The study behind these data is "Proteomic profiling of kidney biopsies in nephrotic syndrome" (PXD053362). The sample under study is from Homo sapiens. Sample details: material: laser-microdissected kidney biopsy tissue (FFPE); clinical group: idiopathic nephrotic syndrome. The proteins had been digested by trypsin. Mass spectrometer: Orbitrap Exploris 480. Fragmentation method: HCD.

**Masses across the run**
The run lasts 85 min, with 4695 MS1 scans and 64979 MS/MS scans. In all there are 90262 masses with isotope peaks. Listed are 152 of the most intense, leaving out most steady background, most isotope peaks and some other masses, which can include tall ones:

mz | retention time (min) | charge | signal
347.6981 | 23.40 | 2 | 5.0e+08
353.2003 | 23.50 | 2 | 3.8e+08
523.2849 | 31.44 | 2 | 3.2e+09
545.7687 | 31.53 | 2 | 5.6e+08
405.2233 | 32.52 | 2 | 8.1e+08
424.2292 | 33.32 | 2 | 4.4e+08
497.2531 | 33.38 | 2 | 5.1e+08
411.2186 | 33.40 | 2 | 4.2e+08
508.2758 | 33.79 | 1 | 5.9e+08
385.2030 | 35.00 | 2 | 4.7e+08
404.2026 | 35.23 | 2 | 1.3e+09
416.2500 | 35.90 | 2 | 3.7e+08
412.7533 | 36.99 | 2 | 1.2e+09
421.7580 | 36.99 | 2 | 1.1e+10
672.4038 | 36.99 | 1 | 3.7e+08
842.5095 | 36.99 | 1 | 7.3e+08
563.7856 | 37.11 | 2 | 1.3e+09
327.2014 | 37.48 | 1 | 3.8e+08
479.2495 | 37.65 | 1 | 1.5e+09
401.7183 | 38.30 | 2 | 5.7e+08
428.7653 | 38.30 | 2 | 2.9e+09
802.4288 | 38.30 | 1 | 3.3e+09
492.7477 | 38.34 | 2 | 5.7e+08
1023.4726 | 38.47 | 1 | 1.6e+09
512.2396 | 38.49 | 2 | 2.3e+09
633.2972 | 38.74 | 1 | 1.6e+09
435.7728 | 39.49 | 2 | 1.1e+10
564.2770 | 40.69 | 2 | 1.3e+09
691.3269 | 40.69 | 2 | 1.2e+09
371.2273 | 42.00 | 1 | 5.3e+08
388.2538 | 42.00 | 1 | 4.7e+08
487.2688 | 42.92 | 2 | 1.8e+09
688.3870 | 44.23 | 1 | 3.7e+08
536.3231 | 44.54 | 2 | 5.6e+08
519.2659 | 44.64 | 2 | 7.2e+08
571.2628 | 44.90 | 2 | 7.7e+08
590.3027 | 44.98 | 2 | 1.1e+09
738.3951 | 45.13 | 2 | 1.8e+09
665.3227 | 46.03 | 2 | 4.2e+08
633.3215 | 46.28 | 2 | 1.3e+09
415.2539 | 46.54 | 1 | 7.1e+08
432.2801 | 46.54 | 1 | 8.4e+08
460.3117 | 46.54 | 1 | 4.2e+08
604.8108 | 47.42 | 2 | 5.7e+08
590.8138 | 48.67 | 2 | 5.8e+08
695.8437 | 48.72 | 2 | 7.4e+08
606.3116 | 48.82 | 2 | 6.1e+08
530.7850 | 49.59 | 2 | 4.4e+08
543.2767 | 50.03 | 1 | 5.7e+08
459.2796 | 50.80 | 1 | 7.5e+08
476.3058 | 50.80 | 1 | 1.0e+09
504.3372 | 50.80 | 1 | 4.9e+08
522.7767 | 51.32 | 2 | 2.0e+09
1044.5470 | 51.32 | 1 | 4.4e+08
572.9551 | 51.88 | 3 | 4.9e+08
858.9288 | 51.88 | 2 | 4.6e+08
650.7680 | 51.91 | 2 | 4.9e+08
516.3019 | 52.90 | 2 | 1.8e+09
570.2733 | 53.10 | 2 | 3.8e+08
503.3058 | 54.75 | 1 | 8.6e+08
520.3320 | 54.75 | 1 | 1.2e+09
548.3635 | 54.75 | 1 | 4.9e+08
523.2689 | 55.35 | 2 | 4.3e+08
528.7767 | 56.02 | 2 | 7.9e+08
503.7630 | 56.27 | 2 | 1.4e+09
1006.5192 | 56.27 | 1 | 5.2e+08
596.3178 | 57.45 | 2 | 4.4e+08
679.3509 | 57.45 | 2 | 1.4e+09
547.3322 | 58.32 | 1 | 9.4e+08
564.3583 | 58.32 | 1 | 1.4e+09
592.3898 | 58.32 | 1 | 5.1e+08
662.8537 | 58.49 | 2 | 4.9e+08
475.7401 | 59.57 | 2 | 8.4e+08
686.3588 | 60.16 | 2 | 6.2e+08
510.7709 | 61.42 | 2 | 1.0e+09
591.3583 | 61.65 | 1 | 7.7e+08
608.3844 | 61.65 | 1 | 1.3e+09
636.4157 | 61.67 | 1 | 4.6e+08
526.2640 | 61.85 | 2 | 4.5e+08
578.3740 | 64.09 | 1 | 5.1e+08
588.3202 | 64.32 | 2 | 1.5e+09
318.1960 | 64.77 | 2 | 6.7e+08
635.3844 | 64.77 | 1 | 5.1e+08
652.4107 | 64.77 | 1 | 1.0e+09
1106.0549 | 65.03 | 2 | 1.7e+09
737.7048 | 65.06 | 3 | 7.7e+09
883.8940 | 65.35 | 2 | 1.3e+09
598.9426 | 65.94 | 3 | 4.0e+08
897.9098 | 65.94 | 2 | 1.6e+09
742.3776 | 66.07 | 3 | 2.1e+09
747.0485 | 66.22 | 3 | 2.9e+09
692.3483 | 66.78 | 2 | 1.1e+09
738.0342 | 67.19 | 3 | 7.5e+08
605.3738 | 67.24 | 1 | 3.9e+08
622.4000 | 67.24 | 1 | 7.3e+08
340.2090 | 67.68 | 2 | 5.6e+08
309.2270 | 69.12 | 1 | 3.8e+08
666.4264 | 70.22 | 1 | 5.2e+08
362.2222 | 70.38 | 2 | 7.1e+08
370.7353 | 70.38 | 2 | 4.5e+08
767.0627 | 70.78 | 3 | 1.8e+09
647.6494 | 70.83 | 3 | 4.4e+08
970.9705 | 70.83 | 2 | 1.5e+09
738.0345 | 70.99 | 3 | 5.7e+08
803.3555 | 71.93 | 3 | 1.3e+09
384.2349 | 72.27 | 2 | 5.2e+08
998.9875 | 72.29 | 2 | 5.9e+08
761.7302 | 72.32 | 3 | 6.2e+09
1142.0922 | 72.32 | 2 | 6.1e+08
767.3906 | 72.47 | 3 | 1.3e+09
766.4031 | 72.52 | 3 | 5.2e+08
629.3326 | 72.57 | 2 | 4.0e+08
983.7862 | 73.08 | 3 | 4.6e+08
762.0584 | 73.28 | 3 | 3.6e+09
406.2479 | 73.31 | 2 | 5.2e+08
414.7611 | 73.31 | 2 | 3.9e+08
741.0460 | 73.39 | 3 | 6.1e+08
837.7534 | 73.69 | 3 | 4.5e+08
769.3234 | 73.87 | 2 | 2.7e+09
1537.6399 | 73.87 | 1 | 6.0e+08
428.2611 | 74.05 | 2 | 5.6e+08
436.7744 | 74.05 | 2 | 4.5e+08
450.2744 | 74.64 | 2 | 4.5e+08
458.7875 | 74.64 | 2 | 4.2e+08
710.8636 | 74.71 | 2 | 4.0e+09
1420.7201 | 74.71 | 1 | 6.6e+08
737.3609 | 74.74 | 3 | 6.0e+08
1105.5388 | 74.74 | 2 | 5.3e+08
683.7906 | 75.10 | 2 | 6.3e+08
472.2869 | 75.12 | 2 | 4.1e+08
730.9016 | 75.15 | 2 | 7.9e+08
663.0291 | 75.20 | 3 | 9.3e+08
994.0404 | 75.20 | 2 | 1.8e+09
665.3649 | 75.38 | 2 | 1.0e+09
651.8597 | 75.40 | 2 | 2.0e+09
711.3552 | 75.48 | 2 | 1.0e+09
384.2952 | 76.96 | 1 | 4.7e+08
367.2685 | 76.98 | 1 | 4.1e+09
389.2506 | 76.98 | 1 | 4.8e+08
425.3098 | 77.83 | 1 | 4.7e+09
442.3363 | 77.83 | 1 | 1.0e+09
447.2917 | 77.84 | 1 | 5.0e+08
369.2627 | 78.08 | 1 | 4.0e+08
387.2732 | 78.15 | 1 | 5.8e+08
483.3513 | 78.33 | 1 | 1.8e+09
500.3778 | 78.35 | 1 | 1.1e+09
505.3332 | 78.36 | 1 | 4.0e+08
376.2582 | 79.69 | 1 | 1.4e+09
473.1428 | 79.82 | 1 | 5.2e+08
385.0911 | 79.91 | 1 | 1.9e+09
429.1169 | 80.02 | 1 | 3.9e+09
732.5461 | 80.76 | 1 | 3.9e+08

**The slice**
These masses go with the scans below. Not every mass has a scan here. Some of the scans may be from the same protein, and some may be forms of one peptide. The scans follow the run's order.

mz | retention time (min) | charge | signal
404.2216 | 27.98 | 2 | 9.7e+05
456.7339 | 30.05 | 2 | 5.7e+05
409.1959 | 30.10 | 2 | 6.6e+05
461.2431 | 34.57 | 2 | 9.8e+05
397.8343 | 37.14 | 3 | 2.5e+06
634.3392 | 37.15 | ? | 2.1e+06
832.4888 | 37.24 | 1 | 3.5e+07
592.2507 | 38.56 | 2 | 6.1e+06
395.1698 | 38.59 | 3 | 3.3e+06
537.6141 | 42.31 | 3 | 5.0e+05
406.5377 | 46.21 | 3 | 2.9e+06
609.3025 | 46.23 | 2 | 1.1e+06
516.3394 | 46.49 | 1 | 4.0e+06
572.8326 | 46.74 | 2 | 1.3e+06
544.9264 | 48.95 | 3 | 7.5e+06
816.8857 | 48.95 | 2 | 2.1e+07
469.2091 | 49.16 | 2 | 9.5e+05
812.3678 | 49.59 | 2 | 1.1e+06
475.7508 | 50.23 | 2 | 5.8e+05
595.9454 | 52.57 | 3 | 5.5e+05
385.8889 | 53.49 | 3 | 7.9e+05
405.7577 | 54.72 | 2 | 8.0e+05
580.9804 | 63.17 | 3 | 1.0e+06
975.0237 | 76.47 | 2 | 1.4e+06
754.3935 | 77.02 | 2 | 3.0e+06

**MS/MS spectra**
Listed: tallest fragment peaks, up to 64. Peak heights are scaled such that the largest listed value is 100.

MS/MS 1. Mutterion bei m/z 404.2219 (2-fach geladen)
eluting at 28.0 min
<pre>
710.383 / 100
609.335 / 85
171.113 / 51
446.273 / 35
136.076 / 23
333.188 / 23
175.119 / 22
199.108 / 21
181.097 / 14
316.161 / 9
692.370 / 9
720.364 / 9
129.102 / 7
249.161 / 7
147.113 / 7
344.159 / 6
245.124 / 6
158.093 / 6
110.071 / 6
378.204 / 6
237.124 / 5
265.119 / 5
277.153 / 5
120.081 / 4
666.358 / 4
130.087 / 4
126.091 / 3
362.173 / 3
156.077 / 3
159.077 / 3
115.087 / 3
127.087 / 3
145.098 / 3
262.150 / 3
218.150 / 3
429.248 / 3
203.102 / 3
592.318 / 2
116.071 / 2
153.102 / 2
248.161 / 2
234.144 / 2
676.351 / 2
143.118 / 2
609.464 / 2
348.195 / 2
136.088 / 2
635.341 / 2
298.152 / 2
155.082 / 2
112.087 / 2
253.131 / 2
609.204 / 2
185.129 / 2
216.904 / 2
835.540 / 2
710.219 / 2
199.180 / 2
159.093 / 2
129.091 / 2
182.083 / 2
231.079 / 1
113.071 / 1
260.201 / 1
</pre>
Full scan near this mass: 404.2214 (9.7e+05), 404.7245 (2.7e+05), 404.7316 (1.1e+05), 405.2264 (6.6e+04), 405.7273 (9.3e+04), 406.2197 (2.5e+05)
Ion assignments: 710.383 [y6] | 609.335 [y5] | 171.113 [a2] | 446.273 [y4] | 136.076 [immonium Y] | 333.188 [y3] | 175.119 [y1] | 199.108 [b2] | 181.097 [b2-H2O] | 316.161 [y3-NH3] | 692.370 [y6-H2O] | 249.161 [YL-CO internal] | 344.159 [b3-H2O] | 245.124 [y2-NH3] | 158.093 [y1-NH3] | 378.204 [TYL internal] | 237.124 [TY-CO internal] | 265.119 [TY internal] | 277.153 [YL internal] | 362.173 [b3] | 159.077 [AS internal] | 262.150 [y2] | 429.248 [y4-NH3] | 348.195 [YLA internal] | 112.087 [immonium R-NH3] | 185.129 [LA internal]
Proposed sequence: PTYLASR (confidence 99%)
Protein: Keratin-associated protein 13-2 (KRTAP13-2, Q52LG2) (or a close relative), a common contaminant

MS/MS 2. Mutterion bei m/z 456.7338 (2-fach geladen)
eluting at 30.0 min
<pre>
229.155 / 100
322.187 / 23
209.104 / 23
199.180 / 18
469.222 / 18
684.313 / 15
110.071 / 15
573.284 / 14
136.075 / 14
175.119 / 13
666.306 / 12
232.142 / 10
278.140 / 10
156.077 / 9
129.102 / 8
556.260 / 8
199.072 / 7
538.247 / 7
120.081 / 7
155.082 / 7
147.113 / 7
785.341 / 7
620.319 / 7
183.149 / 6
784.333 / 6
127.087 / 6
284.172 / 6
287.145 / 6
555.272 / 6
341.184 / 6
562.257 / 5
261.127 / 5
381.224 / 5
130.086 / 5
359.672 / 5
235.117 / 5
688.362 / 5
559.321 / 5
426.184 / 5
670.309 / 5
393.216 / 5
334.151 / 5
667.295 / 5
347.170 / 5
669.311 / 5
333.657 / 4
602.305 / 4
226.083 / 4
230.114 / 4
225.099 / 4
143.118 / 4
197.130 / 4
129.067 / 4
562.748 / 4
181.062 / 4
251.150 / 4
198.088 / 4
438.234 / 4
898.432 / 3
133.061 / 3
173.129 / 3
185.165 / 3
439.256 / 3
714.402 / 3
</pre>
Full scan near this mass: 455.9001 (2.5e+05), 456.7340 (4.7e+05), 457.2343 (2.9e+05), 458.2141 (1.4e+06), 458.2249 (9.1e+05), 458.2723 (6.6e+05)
Ion assignments: 229.155 [y2] | 322.187 [b3] | 209.104 [b2] | 469.222 [b4] | 684.313 [b6] | 110.071 [immonium H] | 666.306 [b6-H2O] | 556.260 [b5] | 538.247 [b5-H2O] | 620.319 [b6-CH4SO] | 261.127 [LM[+15.9949] internal] | 235.117 [b4++] | 334.151 [b6-NH3++] | 667.295 [b6-NH3] | 333.657 [b6-H2O++] | 251.150 [HL internal]
Proposed sequence: AHLM[+15.9949]SQPL (confidence 98%)
Protein: Betaine--homocysteine S-methyltransferase 1 (BHMT, Q93088)

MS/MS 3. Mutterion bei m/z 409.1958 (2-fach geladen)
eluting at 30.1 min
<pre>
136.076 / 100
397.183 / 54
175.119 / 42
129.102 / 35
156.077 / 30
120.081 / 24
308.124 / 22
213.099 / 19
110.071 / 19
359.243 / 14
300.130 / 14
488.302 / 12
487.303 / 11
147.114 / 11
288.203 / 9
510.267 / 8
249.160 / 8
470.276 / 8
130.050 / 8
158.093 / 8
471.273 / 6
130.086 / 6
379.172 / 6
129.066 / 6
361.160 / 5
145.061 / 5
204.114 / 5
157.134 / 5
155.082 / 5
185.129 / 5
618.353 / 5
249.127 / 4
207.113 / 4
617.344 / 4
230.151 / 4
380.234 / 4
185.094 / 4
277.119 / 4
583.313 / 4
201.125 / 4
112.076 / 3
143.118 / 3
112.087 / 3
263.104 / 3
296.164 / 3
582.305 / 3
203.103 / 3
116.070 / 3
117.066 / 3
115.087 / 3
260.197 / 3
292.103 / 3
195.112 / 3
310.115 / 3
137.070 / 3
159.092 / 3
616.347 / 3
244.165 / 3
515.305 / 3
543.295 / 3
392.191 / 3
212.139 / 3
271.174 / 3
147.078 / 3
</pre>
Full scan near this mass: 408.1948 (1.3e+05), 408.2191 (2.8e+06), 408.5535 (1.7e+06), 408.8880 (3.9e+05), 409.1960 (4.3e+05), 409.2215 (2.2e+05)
Ion assignments: 136.076 [immonium Y] | 397.183 [y4] | 156.077 [y1] | 308.124 [b3] | 213.099 [y2] | 110.071 [immonium H] | 300.130 [y3] | 510.267 [y5] | 379.172 [y4-H2O] | 145.061 [b2] | 185.094 [PS internal] | 117.066 [a2]
Proposed sequence: SGYIPSGH (confidence 99%)
Protein: Tensin-1 (TNS1, Q9HBL0)

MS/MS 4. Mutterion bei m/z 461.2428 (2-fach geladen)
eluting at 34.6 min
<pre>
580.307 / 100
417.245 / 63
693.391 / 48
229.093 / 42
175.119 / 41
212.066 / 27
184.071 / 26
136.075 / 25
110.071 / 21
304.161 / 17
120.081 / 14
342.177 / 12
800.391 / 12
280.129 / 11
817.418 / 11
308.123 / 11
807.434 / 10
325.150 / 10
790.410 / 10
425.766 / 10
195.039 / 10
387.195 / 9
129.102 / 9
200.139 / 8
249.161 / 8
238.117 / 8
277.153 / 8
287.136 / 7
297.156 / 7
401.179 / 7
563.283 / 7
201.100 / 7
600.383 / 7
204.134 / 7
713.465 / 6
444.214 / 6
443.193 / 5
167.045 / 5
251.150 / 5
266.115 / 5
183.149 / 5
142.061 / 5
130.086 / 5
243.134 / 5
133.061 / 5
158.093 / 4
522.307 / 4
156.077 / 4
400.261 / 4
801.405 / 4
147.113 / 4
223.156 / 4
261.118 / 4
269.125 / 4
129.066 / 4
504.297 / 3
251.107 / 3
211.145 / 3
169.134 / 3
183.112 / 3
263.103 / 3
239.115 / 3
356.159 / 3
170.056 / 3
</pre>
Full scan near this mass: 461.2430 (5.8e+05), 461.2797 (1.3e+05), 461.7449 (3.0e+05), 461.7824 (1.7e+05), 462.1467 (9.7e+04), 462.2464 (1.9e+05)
Ion assignments: 580.307 [y4] | 417.245 [y3] | 693.391 [y5] | 229.093 [b2] | 175.119 [y1] | 212.066 [b2-NH3] | 136.075 [immonium Y] | 304.161 [y2] | 342.177 [b3] | 807.434 [y6] | 325.150 [b3-NH3] | 790.410 [y6-NH3] | 249.161 [LY-CO internal] | 277.153 [LY internal] | 287.136 [y2-NH3] | 563.283 [y4-NH3] | 201.100 [a2] | 243.134 [LE internal] | 158.093 [y1-NH3]
Proposed sequence: NNLYLER (confidence 99%)
Protein: NADH dehydrogenase [ubiquinone] 1 beta subcomplex subunit 8, mitochondrial (NDUFB8, O95169)

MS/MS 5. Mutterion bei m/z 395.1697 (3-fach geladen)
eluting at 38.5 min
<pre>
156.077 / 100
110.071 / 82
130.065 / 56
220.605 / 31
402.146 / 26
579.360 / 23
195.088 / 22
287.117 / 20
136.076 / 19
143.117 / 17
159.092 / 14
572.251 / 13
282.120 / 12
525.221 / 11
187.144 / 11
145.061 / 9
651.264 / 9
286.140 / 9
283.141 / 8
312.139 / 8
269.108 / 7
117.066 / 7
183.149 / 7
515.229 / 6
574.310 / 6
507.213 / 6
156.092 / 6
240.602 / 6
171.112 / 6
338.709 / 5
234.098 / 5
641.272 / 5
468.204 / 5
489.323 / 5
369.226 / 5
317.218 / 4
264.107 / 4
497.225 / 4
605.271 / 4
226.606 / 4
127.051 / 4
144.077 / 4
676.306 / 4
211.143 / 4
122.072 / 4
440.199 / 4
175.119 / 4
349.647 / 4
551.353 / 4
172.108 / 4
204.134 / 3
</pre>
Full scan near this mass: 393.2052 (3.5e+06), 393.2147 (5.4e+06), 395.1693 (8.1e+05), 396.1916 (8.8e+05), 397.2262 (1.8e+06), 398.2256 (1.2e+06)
Ion assignments: 156.077 [y1] | 110.071 [immonium H] | 402.146 [y3] | 195.088 [b2] | 287.117 [y2] | 143.117 [GL-CO internal] | 159.092 [immonium W] | 572.251 [y5] | 282.120 [b3] | 525.221 [b5] | 145.061 [GS internal] | 651.264 [b7-H2O] | 286.140 [GLD internal] | 269.108 [y2-H2O] | 117.066 [GS-CO internal] | 515.229 [y4] | 507.213 [b5-H2O] | 171.112 [GL internal] | 641.272 [y6-H2O] | 468.204 [b4] | 264.107 [b3-H2O] | 497.225 [a5] | 127.051 [GS-H2O internal] | 349.647 [y7-H2O++]
Proposed sequence: HGSWGSGLDMH (confidence 99%)
Protein: Betaine--homocysteine S-methyltransferase 1 (BHMT, Q93088) (or a close relative)

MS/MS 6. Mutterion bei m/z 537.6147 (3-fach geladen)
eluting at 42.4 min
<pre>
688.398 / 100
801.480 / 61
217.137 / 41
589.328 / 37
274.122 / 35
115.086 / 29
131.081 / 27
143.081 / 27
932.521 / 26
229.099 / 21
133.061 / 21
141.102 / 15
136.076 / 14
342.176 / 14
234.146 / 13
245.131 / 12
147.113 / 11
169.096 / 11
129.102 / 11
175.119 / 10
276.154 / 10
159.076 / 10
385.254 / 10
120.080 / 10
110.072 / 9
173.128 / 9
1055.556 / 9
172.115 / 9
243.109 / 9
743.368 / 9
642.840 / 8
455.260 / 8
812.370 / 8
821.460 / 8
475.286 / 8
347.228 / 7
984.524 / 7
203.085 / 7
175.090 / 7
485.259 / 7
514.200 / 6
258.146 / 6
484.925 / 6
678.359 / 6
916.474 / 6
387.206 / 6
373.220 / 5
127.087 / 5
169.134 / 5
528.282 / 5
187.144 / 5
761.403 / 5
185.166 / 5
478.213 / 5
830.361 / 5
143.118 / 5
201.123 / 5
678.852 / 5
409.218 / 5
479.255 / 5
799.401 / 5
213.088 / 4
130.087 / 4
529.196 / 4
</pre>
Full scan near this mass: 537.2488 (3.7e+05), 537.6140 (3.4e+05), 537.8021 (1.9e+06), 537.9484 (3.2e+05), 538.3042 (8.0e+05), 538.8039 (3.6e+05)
Ion assignments: 131.081 [a2] | 136.076 [immonium Y] | 175.119 [y1] | 159.076 [b2] | 385.254 [y3] | 110.072 [immonium H] | 1055.556 [y9] | 642.840 [y11++] | 821.460 [y7] | 984.524 [y8] | 485.259 [y13+++ isotope] | 484.925 [y13+++] | 678.359 [y12++] | 528.282 [y9++] | 830.361 [b9-NH3]
Proposed sequence: SAPATQAYGHEIPLR (confidence 90%)
Protein: Tensin-1 (TNS1, Q9HBL0)

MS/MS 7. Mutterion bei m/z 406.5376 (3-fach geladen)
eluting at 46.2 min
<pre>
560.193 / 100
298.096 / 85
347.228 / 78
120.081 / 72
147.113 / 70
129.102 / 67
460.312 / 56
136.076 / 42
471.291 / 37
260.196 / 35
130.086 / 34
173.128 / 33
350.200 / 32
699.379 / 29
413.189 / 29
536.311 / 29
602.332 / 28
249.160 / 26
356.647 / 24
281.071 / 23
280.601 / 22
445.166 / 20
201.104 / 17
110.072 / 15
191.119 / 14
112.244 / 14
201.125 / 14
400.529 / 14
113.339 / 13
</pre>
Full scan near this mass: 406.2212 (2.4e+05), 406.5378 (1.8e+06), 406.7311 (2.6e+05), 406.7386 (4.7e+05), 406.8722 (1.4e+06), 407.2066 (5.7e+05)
Ion assignments: 560.193 [b4] | 298.096 [b2] | 347.228 [y3] | 120.081 [immonium F] | 147.113 [y1] | 129.102 [y1-H2O] | 460.312 [y4] | 260.196 [y2] | 130.086 [y1-NH3] | 173.128 [IS-CO internal] | 280.601 [b4++] | 445.166 [b3] | 110.072 [immonium H] | 201.125 [IS internal] | 400.529 [precursor-H2O+++]
Proposed sequence: C[+57.0215]HFDPTISLK (confidence 99%)
Protein: Betaine--homocysteine S-methyltransferase 1 (BHMT, Q93088)

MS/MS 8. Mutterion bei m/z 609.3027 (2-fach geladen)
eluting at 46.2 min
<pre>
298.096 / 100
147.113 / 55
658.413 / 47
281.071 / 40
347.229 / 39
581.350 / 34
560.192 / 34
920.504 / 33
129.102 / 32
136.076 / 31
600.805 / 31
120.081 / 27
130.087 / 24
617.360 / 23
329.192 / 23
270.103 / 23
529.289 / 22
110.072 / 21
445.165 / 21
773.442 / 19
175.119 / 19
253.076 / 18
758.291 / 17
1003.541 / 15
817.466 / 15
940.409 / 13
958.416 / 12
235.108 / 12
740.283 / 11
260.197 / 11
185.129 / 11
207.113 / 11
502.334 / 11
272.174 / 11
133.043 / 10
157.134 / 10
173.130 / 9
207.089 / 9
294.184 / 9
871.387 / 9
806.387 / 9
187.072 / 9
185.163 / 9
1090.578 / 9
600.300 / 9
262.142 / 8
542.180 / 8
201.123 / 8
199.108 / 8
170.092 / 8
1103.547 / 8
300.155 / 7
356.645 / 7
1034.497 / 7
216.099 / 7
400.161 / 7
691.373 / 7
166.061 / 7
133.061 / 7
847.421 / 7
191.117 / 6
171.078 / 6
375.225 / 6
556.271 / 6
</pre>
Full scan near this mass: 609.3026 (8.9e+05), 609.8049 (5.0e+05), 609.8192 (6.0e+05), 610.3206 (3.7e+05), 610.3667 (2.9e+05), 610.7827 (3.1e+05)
Same neutral mass as scan 7, at another charge and at about the same time. Shared peaks include that scan's b2, b3, b4, y1, y2 and y3.
Ion assignments: 298.096 [b2] | 147.113 [y1] | 658.413 [y6] | 347.229 [y3] | 560.192 [b4] | 920.504 [y8] | 129.102 [y1-H2O] | 120.081 [immonium F] | 130.087 [y1-NH3] | 270.103 [a2] | 529.289 [y9++] | 110.072 [immonium H] | 445.165 [b3] | 773.442 [y7] | 758.291 [b6] | 940.409 [b8-H2O] | 958.416 [b8] | 740.283 [b6-H2O] | 260.197 [y2] | 133.043 [a1] | 173.130 [IS-CO internal] | 871.387 [b7] | 600.300 [precursor-H2O++] | 542.180 [b4-H2O] | 201.123 [IS internal] | 199.108 [PT internal] | 400.161 [HFD internal]
Proposed sequence: C[+57.0215]HFDPTISLK (confidence 99%)
Protein: Betaine--homocysteine S-methyltransferase 1 (BHMT, Q93088)

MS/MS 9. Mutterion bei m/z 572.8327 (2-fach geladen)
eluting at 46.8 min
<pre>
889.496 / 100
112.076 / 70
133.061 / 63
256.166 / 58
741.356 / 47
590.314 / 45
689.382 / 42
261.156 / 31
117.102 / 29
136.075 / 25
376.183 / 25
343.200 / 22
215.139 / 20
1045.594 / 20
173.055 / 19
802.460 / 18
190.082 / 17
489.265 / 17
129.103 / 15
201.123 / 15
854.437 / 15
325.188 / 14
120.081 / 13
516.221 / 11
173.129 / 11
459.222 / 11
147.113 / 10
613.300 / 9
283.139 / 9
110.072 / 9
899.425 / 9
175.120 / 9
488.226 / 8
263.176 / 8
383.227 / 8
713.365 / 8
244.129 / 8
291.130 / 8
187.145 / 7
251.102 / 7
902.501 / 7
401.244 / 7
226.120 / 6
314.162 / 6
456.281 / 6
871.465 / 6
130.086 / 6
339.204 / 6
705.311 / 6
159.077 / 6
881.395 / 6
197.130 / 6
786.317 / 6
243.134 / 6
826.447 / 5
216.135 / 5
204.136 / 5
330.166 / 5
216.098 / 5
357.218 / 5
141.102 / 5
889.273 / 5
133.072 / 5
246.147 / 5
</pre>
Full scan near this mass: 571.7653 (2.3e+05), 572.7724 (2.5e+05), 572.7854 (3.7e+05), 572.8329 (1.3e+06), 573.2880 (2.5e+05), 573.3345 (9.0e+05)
Ion assignments: 889.496 [y9] | 256.166 [b2] | 590.314 [y6] | 689.382 [y7] | 261.156 [y3] | 376.183 [y4] | 343.200 [b3] | 215.139 [TL internal] | 1045.594 [y10] | 173.055 [DG internal] | 802.460 [y8] | 489.265 [y5] | 129.103 [y1-H2O] | 201.123 [SI internal] | 325.188 [b3-H2O] | 173.129 [SI-CO internal] | 147.113 [y1] | 244.129 [y3-NH3] | 187.145 [TL-CO internal] | 456.281 [b4] | 130.086 [y1-NH3] | 197.130 [TL-H2O internal] | 204.136 [y2] | 330.166 [TLD internal]
Proposed sequence: VK[+27.9949]SIVTLDGGK (confidence 90%)
Protein: Fatty acid-binding protein, heart (FABP3, P05413)

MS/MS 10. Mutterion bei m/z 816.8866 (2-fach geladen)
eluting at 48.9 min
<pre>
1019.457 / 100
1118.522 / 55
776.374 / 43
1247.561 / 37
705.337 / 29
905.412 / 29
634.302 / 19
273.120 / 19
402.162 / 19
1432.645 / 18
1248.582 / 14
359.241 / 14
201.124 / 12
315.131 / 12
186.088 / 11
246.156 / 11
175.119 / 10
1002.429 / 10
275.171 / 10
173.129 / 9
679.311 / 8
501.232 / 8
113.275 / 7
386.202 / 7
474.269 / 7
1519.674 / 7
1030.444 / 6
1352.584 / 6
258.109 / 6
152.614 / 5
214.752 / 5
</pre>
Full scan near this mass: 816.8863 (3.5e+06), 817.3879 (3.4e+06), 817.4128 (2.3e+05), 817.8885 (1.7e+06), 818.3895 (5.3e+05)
Ion assignments: 1019.457 [y9] | 1118.522 [y10] | 776.374 [y7] | 1247.561 [y11] | 705.337 [y6] | 905.412 [y8] | 634.302 [y5] | 273.120 [SGQ internal] | 402.162 [SGQE internal] | 1432.645 [y13] | 359.241 [y3] | 201.124 [b2] | 315.131 [GQE internal] | 186.088 [GQ internal] | 246.156 [y2] | 175.119 [y1] | 1002.429 [y9-NH3] | 173.129 [a2] | 679.311 [y12-H2O++] | 501.232 [y9-H2O++] | 386.202 [b4] | 474.269 [y4] | 1519.674 [y14] | 258.109 [QE internal]
Proposed sequence: ISGQEVNEAAC[+57.0215]DIAR (confidence 99%)
Protein: Betaine--homocysteine S-methyltransferase 1 (BHMT, Q93088)

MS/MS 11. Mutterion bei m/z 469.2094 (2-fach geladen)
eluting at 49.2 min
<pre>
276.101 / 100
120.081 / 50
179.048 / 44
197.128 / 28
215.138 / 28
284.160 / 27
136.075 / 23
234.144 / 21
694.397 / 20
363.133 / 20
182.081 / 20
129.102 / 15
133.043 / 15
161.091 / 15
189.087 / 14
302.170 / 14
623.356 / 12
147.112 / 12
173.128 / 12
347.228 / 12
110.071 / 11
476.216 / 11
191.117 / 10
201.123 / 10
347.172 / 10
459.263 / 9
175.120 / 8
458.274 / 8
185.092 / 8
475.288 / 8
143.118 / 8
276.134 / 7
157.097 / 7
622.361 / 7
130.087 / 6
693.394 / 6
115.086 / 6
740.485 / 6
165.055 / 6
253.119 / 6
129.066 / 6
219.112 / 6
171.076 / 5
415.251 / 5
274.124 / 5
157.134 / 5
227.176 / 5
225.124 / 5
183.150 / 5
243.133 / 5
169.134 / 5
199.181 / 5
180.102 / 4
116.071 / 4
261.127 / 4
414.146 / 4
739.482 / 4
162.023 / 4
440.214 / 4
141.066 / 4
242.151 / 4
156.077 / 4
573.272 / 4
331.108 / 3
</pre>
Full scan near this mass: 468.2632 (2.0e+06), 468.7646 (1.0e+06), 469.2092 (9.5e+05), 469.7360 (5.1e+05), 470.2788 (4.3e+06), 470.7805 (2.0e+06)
Ion assignments: 276.101 [y2] | 179.048 [y1] | 284.160 [b3-H2O] | 363.133 [y3] | 133.043 [immonium C(cam)] | 161.091 [a2] | 189.087 [b2] | 302.170 [b3] | 171.076 [b2-H2O] | 415.251 [b4]
Proposed sequence: TSLLC[+57.0215]SPC[+57.0215] (confidence 99%)
Protein: Keratin-associated protein 13-2 (KRTAP13-2, Q52LG2) (or a close relative), a common contaminant

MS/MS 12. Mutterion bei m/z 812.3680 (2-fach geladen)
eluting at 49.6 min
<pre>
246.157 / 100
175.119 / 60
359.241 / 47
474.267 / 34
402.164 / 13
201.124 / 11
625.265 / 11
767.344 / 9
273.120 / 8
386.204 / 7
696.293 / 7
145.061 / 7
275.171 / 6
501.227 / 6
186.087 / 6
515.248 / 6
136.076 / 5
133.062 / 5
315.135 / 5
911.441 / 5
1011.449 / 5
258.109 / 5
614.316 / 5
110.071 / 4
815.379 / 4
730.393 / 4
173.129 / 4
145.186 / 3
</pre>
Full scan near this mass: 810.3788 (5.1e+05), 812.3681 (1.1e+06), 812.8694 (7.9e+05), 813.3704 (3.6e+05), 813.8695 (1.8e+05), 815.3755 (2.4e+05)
Compared with scan 10, this peptide measures about 9.04 Da lighter. The peaks in common include that scan's b2, b4, y1, y2, y3 and y4. Shifted by that mass: scan 10's y5 to 625.265, y7 to 767.344.
Ion assignments: 246.157 [y2] | 175.119 [y1] | 359.241 [y3] | 474.267 [y4] | 402.164 [SGQE internal] | 201.124 [b2] | 625.265 [y5] | 767.344 [y7] | 273.120 [SGQ internal] | 386.204 [b4] | 145.061 [SG internal] | 186.087 [GQ internal] | 515.248 [b5] | 258.109 [QE internal] | 614.316 [b6] | 173.129 [a2]
Proposed sequence: ISGQEVNEAAC[+47.9847]DIAR (confidence 90%)
Protein: Betaine--homocysteine S-methyltransferase 1 (BHMT, Q93088)

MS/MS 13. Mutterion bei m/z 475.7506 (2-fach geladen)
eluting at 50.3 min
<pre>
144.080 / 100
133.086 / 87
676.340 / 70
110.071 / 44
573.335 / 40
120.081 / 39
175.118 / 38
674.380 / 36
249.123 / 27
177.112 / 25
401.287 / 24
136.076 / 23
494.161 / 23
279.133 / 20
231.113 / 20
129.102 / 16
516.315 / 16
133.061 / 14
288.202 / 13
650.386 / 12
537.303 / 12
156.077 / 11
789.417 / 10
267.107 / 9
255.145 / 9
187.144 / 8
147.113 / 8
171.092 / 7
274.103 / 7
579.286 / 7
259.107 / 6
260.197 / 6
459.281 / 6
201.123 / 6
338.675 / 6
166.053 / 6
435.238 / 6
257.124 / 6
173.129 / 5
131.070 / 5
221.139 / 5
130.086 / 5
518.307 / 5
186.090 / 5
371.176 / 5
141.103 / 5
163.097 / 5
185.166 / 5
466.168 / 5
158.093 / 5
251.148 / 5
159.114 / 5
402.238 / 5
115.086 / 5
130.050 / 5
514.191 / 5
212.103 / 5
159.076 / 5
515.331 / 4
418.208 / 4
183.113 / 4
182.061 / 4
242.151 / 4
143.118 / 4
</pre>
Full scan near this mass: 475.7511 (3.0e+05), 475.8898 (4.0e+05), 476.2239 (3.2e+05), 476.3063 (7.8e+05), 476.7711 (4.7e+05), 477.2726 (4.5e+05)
Ion assignments: 573.335 [y5] | 120.081 [immonium F] | 175.118 [y1] | 674.380 [y6] | 249.123 [a2] | 401.287 [y3] | 516.315 [y4] | 288.202 [y2] | 274.103 [TGD internal] | 259.107 [b2-H2O] | 158.093 [y1-NH3]
Proposed sequence: EFTGDILR (confidence 99%)
Protein: V-type proton ATPase subunit B, brain isoform (ATP6V1B2, P21281) (or a close relative)

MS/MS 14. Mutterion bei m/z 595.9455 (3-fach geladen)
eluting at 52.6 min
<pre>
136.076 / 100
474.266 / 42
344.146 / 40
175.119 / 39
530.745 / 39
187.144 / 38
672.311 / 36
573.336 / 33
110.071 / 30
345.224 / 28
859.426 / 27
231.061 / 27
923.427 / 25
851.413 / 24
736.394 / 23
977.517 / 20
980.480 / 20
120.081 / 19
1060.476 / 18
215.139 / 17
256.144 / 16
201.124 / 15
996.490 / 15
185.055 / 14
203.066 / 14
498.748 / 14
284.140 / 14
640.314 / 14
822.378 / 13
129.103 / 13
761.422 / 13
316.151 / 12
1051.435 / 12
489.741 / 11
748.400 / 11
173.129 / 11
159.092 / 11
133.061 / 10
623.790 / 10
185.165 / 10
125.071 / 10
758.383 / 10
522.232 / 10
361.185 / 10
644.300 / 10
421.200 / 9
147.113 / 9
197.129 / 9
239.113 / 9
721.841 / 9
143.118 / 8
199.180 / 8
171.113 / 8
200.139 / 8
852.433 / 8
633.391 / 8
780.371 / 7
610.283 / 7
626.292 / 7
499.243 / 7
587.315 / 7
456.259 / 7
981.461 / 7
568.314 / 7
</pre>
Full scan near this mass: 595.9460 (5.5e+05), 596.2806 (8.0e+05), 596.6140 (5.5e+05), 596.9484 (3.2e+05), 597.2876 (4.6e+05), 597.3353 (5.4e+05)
Ion assignments: 344.146 [b3] | 175.119 [y1] | 530.745 [y9++] | 672.311 [y11++] | 110.071 [immonium H] | 859.426 [y8-CH4SO] | 231.061 [b2] | 923.427 [y8] | 1060.476 [y9] | 996.490 [y9-CH4SO] | 203.066 [a2] | 498.748 [y9-CH4SO++] | 640.314 [y11-CH4SO++] | 822.378 [y7] | 316.151 [a3] | 159.092 [immonium W] | 623.790 [y10++] | 758.383 [y7-CH4SO] | 522.232 [y9-NH3++] | 361.185 [y3] | 421.200 [PWH internal] | 721.841 [y12++]
Proposed sequence: DDIVPWHTSM[+15.9949]QVADR (confidence 99%)
Protein: Palmitoyl-protein thioesterase ABHD10, mitochondrial (ABHD10, Q9NUJ1)

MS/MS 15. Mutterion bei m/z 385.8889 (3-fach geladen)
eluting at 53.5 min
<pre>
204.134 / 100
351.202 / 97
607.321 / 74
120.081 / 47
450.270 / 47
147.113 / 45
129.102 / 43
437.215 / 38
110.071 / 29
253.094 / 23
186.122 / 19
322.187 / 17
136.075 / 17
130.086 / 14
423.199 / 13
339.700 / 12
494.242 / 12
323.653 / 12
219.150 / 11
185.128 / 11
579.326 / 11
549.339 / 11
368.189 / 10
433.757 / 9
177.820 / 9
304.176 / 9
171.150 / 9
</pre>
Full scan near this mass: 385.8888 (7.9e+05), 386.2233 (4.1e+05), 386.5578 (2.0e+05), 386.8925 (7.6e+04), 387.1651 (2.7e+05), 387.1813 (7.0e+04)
Ion assignments: 204.134 [y2] | 351.202 [y3] | 607.321 [b6] | 120.081 [immonium F] | 450.270 [y4] | 147.113 [y1] | 129.102 [y1-H2O] | 437.215 [b4] | 110.071 [immonium H] | 253.094 [HD internal] | 186.122 [y2-H2O] | 322.187 [b3] | 130.086 [y1-NH3] | 423.199 [HDLG internal] | 185.128 [b2] | 579.326 [a6] | 549.339 [y5] | 304.176 [b3-H2O]
Proposed sequence: AIHDLGVVFGK (confidence 99%)
Protein: Tensin-1 (TNS1, Q9HBL0)

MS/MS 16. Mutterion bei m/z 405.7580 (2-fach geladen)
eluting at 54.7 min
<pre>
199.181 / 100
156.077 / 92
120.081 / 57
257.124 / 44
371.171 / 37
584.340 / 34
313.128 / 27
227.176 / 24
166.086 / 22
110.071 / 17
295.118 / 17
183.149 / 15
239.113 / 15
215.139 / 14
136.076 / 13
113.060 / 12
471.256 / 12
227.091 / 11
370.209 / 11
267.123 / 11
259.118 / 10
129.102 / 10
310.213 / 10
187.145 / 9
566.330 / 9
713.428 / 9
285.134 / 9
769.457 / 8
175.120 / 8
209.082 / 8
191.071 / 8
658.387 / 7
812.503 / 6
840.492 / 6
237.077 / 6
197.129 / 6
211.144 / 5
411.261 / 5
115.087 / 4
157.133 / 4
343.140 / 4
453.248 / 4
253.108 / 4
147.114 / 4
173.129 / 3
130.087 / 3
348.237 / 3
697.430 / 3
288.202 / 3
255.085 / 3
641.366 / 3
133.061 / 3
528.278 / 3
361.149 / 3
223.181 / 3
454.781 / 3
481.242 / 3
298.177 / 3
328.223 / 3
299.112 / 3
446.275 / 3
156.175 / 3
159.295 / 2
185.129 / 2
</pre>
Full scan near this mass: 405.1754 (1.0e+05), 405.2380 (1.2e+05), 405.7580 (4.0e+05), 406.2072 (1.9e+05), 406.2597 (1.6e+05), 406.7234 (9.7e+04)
Ion assignments: 199.181 [a2] | 156.077 [y1] | 257.124 [y2] | 584.340 [y5] | 227.176 [b2] | 110.071 [immonium H] | 239.113 [y2-H2O] | 215.139 [LT internal] | 471.256 [y4] | 370.209 [y3] | 310.213 [ILT-H2O internal] | 187.145 [LT-CO internal] | 566.330 [y5-H2O] | 197.129 [LT-H2O internal] | 453.248 [y4-H2O] | 697.430 [y6] | 328.223 [ILT internal]
Proposed sequence: LILTLTH (confidence 99%)
Protein: Fatty acid-binding protein, heart (FABP3, P05413)

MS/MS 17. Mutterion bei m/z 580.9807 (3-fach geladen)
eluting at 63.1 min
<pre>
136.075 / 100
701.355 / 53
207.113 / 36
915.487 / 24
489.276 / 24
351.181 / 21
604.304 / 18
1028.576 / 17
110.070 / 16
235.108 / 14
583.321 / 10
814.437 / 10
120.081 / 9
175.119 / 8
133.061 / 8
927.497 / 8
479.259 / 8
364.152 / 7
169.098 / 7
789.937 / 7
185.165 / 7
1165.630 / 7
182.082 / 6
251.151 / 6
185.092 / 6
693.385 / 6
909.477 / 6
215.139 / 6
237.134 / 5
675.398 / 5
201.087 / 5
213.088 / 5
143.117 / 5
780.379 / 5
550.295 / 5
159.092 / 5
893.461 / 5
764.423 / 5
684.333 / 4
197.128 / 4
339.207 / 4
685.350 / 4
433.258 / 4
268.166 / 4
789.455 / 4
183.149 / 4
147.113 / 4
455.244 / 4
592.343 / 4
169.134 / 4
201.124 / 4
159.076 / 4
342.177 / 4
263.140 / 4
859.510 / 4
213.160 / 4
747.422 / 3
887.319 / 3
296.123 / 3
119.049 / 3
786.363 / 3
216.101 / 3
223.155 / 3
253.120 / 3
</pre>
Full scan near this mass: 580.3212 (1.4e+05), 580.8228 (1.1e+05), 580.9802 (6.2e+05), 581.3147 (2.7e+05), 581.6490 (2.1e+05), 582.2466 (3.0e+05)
Ion assignments: 136.075 [immonium Y] | 701.355 [y6] | 207.113 [a2] | 915.487 [y8] | 489.276 [y4] | 351.181 [y6++] | 604.304 [y5] | 1028.576 [y9] | 110.070 [immonium H] | 235.108 [b2] | 583.321 [y10++] | 814.437 [y7] | 175.119 [y1] | 927.497 [b8] | 479.259 [EIVH internal] | 364.152 [b3] | 185.165 [IV-CO internal] | 1165.630 [y10] | 251.151 [HL internal] | 185.092 [PD-CO internal] | 909.477 [b8-H2O] | 215.139 [LT internal] | 237.134 [VH internal] | 201.087 [AE internal] | 213.088 [PD internal] | 684.333 [y6-NH3] | 197.128 [LT-H2O internal] | 455.244 [b8-H2O++] | 159.076 [GT internal] | 342.177 [y6-H2O++] | 213.160 [IV internal] | 223.155 [HL-CO internal]
Proposed sequence: YAEIVHLTLPDGTK[+27.9949]R (confidence 90%)
Protein: V-type proton ATPase subunit B, brain isoform (ATP6V1B2, P21281)

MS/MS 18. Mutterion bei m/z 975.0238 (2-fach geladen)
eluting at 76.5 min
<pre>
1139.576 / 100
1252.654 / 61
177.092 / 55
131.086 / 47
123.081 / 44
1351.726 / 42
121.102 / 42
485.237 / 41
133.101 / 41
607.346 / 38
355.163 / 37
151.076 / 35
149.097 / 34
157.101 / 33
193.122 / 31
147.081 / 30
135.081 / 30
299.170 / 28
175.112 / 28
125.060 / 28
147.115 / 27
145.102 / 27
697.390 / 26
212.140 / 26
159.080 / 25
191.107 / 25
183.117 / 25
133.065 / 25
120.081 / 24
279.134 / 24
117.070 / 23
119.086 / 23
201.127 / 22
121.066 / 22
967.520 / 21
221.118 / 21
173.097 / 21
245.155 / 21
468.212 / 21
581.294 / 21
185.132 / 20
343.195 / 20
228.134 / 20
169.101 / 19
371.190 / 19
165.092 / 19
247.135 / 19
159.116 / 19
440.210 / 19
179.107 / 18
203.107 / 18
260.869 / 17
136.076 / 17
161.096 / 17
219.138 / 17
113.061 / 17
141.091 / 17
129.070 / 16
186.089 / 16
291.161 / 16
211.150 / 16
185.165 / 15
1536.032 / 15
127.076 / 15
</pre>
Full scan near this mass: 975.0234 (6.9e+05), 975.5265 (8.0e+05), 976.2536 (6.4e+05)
Ion assignments: 1139.576 [y11] | 1252.654 [y12] | 1351.726 [y13] | 485.237 [b5] | 607.346 [y5] | 299.170 [b3] | 147.115 [y1] | 697.390 [b7] | 120.081 [immonium F] | 967.520 [y9] | 468.212 [b5-NH3] | 581.294 [b6-NH3] | 228.134 [b2] | 371.190 [AGEI internal]
Proposed sequence: LNAGEIVIGDGGFVFALEK (confidence 99%)
Protein: Betaine--homocysteine S-methyltransferase 1 (BHMT, Q93088)

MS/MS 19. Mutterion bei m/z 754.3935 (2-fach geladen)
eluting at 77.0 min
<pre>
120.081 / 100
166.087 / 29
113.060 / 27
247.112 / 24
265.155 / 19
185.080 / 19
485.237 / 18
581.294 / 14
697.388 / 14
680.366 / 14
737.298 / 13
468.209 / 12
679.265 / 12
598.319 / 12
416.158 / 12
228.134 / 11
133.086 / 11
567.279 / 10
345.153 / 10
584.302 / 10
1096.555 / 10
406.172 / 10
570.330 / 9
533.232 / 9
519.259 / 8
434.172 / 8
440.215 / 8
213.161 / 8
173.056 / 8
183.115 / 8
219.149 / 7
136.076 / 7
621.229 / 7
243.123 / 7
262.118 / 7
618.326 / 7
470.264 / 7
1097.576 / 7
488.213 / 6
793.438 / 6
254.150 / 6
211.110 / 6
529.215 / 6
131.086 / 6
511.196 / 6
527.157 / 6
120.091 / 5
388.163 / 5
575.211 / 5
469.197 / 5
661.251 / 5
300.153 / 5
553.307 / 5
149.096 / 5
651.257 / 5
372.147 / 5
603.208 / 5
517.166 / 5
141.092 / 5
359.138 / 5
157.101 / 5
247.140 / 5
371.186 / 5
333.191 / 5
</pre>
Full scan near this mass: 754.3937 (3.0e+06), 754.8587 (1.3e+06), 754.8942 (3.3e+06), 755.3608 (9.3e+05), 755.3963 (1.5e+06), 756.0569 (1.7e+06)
Compared with scan 18, this peptide measures about 441.26 Da lighter. Shared peaks include scan 18's b2, b5 and b7. Shifted by that mass: scan 18's y5 to 166.087 (y1 here).
Ion assignments: 120.081 [immonium F] | 166.087 [y1] | 265.155 [y2] | 485.237 [b5] | 581.294 [b6-NH3] | 697.388 [b7] | 680.366 [b7-NH3] | 468.209 [b5-NH3] | 598.319 [b6] | 228.134 [b2] | 1096.555 [b12] | 262.118 [GGF internal] | 211.110 [b2-NH3]
Proposed sequence: LNAGEIVIGDGGFVF (confidence 98%)
Protein: Betaine--homocysteine S-methyltransferase 1 (BHMT, Q93088)

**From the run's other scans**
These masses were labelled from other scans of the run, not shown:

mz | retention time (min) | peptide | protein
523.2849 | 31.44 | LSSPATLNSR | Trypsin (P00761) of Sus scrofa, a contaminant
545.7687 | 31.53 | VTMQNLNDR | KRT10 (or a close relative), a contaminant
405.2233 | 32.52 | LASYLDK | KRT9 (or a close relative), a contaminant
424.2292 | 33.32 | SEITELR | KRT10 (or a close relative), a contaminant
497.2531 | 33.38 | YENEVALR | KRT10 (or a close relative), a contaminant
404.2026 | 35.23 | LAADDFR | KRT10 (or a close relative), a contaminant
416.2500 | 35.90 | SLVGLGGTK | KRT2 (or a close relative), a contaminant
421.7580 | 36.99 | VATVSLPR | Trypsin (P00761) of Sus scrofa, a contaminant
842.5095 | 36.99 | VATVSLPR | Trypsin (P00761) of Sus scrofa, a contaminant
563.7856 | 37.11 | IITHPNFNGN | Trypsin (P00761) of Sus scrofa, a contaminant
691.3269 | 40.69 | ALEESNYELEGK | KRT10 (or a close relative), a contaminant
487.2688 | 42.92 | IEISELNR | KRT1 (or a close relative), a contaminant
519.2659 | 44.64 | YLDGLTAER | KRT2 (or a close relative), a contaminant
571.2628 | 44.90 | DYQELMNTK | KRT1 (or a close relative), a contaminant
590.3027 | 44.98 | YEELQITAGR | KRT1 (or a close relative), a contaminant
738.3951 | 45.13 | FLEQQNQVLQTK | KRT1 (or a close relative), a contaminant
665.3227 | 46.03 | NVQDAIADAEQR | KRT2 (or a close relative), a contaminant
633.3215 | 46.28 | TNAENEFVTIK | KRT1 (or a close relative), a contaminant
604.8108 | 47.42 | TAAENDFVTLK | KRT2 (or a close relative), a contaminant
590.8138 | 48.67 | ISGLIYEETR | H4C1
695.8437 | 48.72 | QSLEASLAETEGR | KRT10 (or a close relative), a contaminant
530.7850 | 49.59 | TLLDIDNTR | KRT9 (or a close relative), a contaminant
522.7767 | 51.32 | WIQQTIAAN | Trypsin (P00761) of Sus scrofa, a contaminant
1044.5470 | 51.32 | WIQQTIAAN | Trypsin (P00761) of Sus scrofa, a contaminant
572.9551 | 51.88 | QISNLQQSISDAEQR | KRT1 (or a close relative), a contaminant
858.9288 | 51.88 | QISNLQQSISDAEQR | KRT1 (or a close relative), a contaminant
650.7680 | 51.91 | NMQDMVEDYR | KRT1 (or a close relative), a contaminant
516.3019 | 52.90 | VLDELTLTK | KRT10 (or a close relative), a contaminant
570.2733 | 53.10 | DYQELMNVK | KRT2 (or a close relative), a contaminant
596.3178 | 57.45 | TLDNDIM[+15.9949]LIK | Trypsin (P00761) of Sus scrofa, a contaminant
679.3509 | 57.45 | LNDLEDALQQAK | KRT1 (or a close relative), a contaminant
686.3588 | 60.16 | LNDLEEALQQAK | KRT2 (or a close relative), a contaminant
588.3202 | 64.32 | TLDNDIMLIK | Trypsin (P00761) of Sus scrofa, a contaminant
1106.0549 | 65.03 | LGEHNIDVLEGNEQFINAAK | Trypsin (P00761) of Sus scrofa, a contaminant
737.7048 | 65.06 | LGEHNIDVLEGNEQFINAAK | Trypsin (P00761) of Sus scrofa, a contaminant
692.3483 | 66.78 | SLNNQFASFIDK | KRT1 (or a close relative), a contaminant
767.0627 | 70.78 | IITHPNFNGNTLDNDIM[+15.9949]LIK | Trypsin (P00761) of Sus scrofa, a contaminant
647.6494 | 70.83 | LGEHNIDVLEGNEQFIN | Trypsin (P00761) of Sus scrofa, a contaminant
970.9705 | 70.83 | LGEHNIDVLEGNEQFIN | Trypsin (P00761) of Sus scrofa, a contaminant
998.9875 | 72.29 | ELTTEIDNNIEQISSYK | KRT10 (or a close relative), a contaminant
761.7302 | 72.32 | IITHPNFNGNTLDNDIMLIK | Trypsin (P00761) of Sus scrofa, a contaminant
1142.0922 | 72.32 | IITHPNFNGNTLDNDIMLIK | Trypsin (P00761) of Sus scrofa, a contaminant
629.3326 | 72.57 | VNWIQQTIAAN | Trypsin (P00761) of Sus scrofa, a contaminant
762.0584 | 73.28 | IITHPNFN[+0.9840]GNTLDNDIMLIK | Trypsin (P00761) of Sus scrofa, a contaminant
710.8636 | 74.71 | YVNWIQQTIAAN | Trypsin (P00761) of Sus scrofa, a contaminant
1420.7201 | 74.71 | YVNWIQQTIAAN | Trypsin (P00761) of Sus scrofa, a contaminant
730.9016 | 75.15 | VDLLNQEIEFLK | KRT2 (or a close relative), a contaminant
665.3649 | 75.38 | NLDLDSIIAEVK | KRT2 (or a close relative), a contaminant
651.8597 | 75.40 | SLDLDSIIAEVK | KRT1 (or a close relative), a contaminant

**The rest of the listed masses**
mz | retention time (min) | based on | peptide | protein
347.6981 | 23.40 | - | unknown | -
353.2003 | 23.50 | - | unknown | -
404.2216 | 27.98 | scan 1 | PTYLASR | KRTAP13-2 (or a close relative), a contaminant
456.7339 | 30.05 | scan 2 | AHLM[+15.9949]SQPL | BHMT
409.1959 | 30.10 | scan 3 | SGYIPSGH | TNS1
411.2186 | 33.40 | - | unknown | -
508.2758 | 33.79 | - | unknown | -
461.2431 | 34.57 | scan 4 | NNLYLER | NDUFB8
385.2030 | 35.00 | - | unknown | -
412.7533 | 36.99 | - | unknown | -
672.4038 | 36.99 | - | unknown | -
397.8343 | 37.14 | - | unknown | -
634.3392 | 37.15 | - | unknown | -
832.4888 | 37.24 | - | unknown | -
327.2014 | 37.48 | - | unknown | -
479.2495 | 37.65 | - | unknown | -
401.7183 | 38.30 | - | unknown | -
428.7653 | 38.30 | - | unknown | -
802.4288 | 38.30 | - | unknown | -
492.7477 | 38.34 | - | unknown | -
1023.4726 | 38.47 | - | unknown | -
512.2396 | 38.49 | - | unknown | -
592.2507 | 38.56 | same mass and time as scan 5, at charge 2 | HGSWGSGLDMH | BHMT (or a close relative)
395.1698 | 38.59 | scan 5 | HGSWGSGLDMH | BHMT (or a close relative)
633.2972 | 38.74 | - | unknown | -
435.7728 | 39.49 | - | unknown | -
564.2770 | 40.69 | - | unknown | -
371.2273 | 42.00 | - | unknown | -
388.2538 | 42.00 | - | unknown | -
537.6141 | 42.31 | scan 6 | SAPATQAYGHEIPLR | TNS1
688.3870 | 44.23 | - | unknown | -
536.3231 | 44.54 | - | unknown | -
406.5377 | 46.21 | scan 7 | C[+57.0215]HFDPTISLK | BHMT
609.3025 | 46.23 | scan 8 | C[+57.0215]HFDPTISLK | BHMT
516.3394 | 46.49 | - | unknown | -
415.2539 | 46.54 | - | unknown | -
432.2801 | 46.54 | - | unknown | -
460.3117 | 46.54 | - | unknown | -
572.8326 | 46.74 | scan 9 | VK[+27.9949]SIVTLDGGK | FABP3
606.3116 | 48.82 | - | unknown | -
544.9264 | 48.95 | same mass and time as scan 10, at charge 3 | ISGQEVNEAAC[+57.0215]DIAR | BHMT
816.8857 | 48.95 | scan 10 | ISGQEVNEAAC[+57.0215]DIAR | BHMT
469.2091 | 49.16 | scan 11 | TSLLC[+57.0215]SPC[+57.0215] | KRTAP13-2 (or a close relative), a contaminant
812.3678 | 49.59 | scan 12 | ISGQEVNEAAC[+47.9847]DIAR | BHMT
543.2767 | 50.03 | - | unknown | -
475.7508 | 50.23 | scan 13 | EFTGDILR | ATP6V1B2 (or a close relative)
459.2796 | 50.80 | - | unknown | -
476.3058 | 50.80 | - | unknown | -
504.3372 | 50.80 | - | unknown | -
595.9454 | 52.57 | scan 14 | DDIVPWHTSM[+15.9949]QVADR | ABHD10
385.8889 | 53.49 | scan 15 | AIHDLGVVFGK | TNS1
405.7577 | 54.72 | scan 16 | LILTLTH | FABP3
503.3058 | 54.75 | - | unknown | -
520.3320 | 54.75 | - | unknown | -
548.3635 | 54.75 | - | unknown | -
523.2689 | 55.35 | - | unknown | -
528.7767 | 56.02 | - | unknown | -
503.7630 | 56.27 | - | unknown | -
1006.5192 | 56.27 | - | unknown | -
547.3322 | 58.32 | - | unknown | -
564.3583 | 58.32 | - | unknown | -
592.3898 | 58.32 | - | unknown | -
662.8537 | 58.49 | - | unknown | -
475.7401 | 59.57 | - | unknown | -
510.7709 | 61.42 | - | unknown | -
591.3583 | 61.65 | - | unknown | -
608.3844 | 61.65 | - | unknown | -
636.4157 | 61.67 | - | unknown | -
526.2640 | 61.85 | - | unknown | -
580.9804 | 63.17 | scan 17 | YAEIVHLTLPDGTK[+27.9949]R | ATP6V1B2
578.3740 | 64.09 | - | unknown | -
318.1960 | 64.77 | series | likely a PEG-type polymer or detergent, one of a series with steps of C2H4O | -
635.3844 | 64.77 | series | likely a PEG-type polymer or detergent, one of a series with steps of C2H4O | -
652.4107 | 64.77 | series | likely a PEG-type polymer or detergent, one of a series with steps of C2H4O | -
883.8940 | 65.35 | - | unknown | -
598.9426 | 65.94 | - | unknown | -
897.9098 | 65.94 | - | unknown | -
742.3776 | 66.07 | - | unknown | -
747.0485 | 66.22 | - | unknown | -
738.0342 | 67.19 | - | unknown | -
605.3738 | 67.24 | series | likely a PEG-type polymer or detergent, one of a series with steps of C2H4O | -
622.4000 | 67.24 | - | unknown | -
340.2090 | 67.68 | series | likely a PEG-type polymer or detergent, one of a series with steps of C2H4O | -
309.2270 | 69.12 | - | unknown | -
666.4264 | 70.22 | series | likely a PEG-type polymer or detergent, one of a series with steps of C2H4O | -
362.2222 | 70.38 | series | likely a PEG-type polymer or detergent, one of a series with steps of C2H4O | -
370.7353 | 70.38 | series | likely a PEG-type polymer or detergent, one of a series with steps of C2H4O | -
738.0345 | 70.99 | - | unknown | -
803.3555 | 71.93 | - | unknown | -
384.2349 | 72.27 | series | likely a PEG-type polymer or detergent, one of a series with steps of C2H4O | -
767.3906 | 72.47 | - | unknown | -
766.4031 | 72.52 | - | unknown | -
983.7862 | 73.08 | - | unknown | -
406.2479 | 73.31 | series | likely a PEG-type polymer or detergent, one of a series with steps of C2H4O | -
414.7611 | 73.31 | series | likely a PEG-type polymer or detergent, one of a series with steps of C2H4O | -
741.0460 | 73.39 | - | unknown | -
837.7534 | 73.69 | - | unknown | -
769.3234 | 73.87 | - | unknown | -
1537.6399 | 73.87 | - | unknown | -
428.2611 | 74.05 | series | likely a PEG-type polymer or detergent, one of a series with steps of C2H4O | -
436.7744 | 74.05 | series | likely a PEG-type polymer or detergent, one of a series with steps of C2H4O | -
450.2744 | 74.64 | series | likely a PEG-type polymer or detergent, one of a series with steps of C2H4O | -
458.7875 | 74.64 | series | likely a PEG-type polymer or detergent, one of a series with steps of C2H4O | -
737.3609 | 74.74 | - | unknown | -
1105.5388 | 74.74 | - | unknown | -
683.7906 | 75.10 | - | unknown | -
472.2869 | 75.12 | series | likely a PEG-type polymer or detergent, one of a series with steps of C2H4O | -
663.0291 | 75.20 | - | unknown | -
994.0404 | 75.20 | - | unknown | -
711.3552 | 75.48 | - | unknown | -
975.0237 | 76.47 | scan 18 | LNAGEIVIGDGGFVFALEK | BHMT
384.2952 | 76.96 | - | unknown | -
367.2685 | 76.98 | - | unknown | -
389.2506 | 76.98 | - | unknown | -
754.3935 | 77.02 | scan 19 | LNAGEIVIGDGGFVF | BHMT
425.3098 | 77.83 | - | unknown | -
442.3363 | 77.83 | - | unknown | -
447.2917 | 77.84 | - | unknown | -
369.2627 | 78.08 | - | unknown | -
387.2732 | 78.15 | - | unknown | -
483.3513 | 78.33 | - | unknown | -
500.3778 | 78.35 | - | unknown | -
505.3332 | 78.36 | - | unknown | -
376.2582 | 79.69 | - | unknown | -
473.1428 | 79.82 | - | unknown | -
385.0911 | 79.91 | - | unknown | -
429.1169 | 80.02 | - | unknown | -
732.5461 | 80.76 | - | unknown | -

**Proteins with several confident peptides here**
- Scans 1 and 11: 2 peptides of Keratin-associated protein 13-2 (KRTAP13-2, Q52LG2), a common contaminant. These scans cover residues 85-92 and 149-155 of its 175 residues. Each could also come from a close relative.
- Scans 2, 5, 7, 8, 10, 12, 18 and 19: 6 peptides of Betaine--homocysteine S-methyltransferase 1 (BHMT, Q93088). These scans cover residues 17-35, 94-108, 217-226, 242-249 and 328-338 of its 406 residues. 1 of the peptides could also come from a close relative.
- Scans 3, 6 and 15: 3 peptides of Tensin-1 (TNS1, Q9HBL0). These scans cover residues 397-407, 889-896 and 1152-1166 of its 1839 residues.
- Scans 9 and 16: 2 peptides of Fatty acid-binding protein, heart (FABP3, P05413). These scans cover residues 81-91 and 114-120 of its 133 residues.
- Scans 13 and 17: 2 peptides of V-type proton ATPase subunit B, brain isoform (ATP6V1B2, P21281). These scans cover residues 68-82 and 113-120 of its 511 residues. 1 of the peptides could also come from a close relative.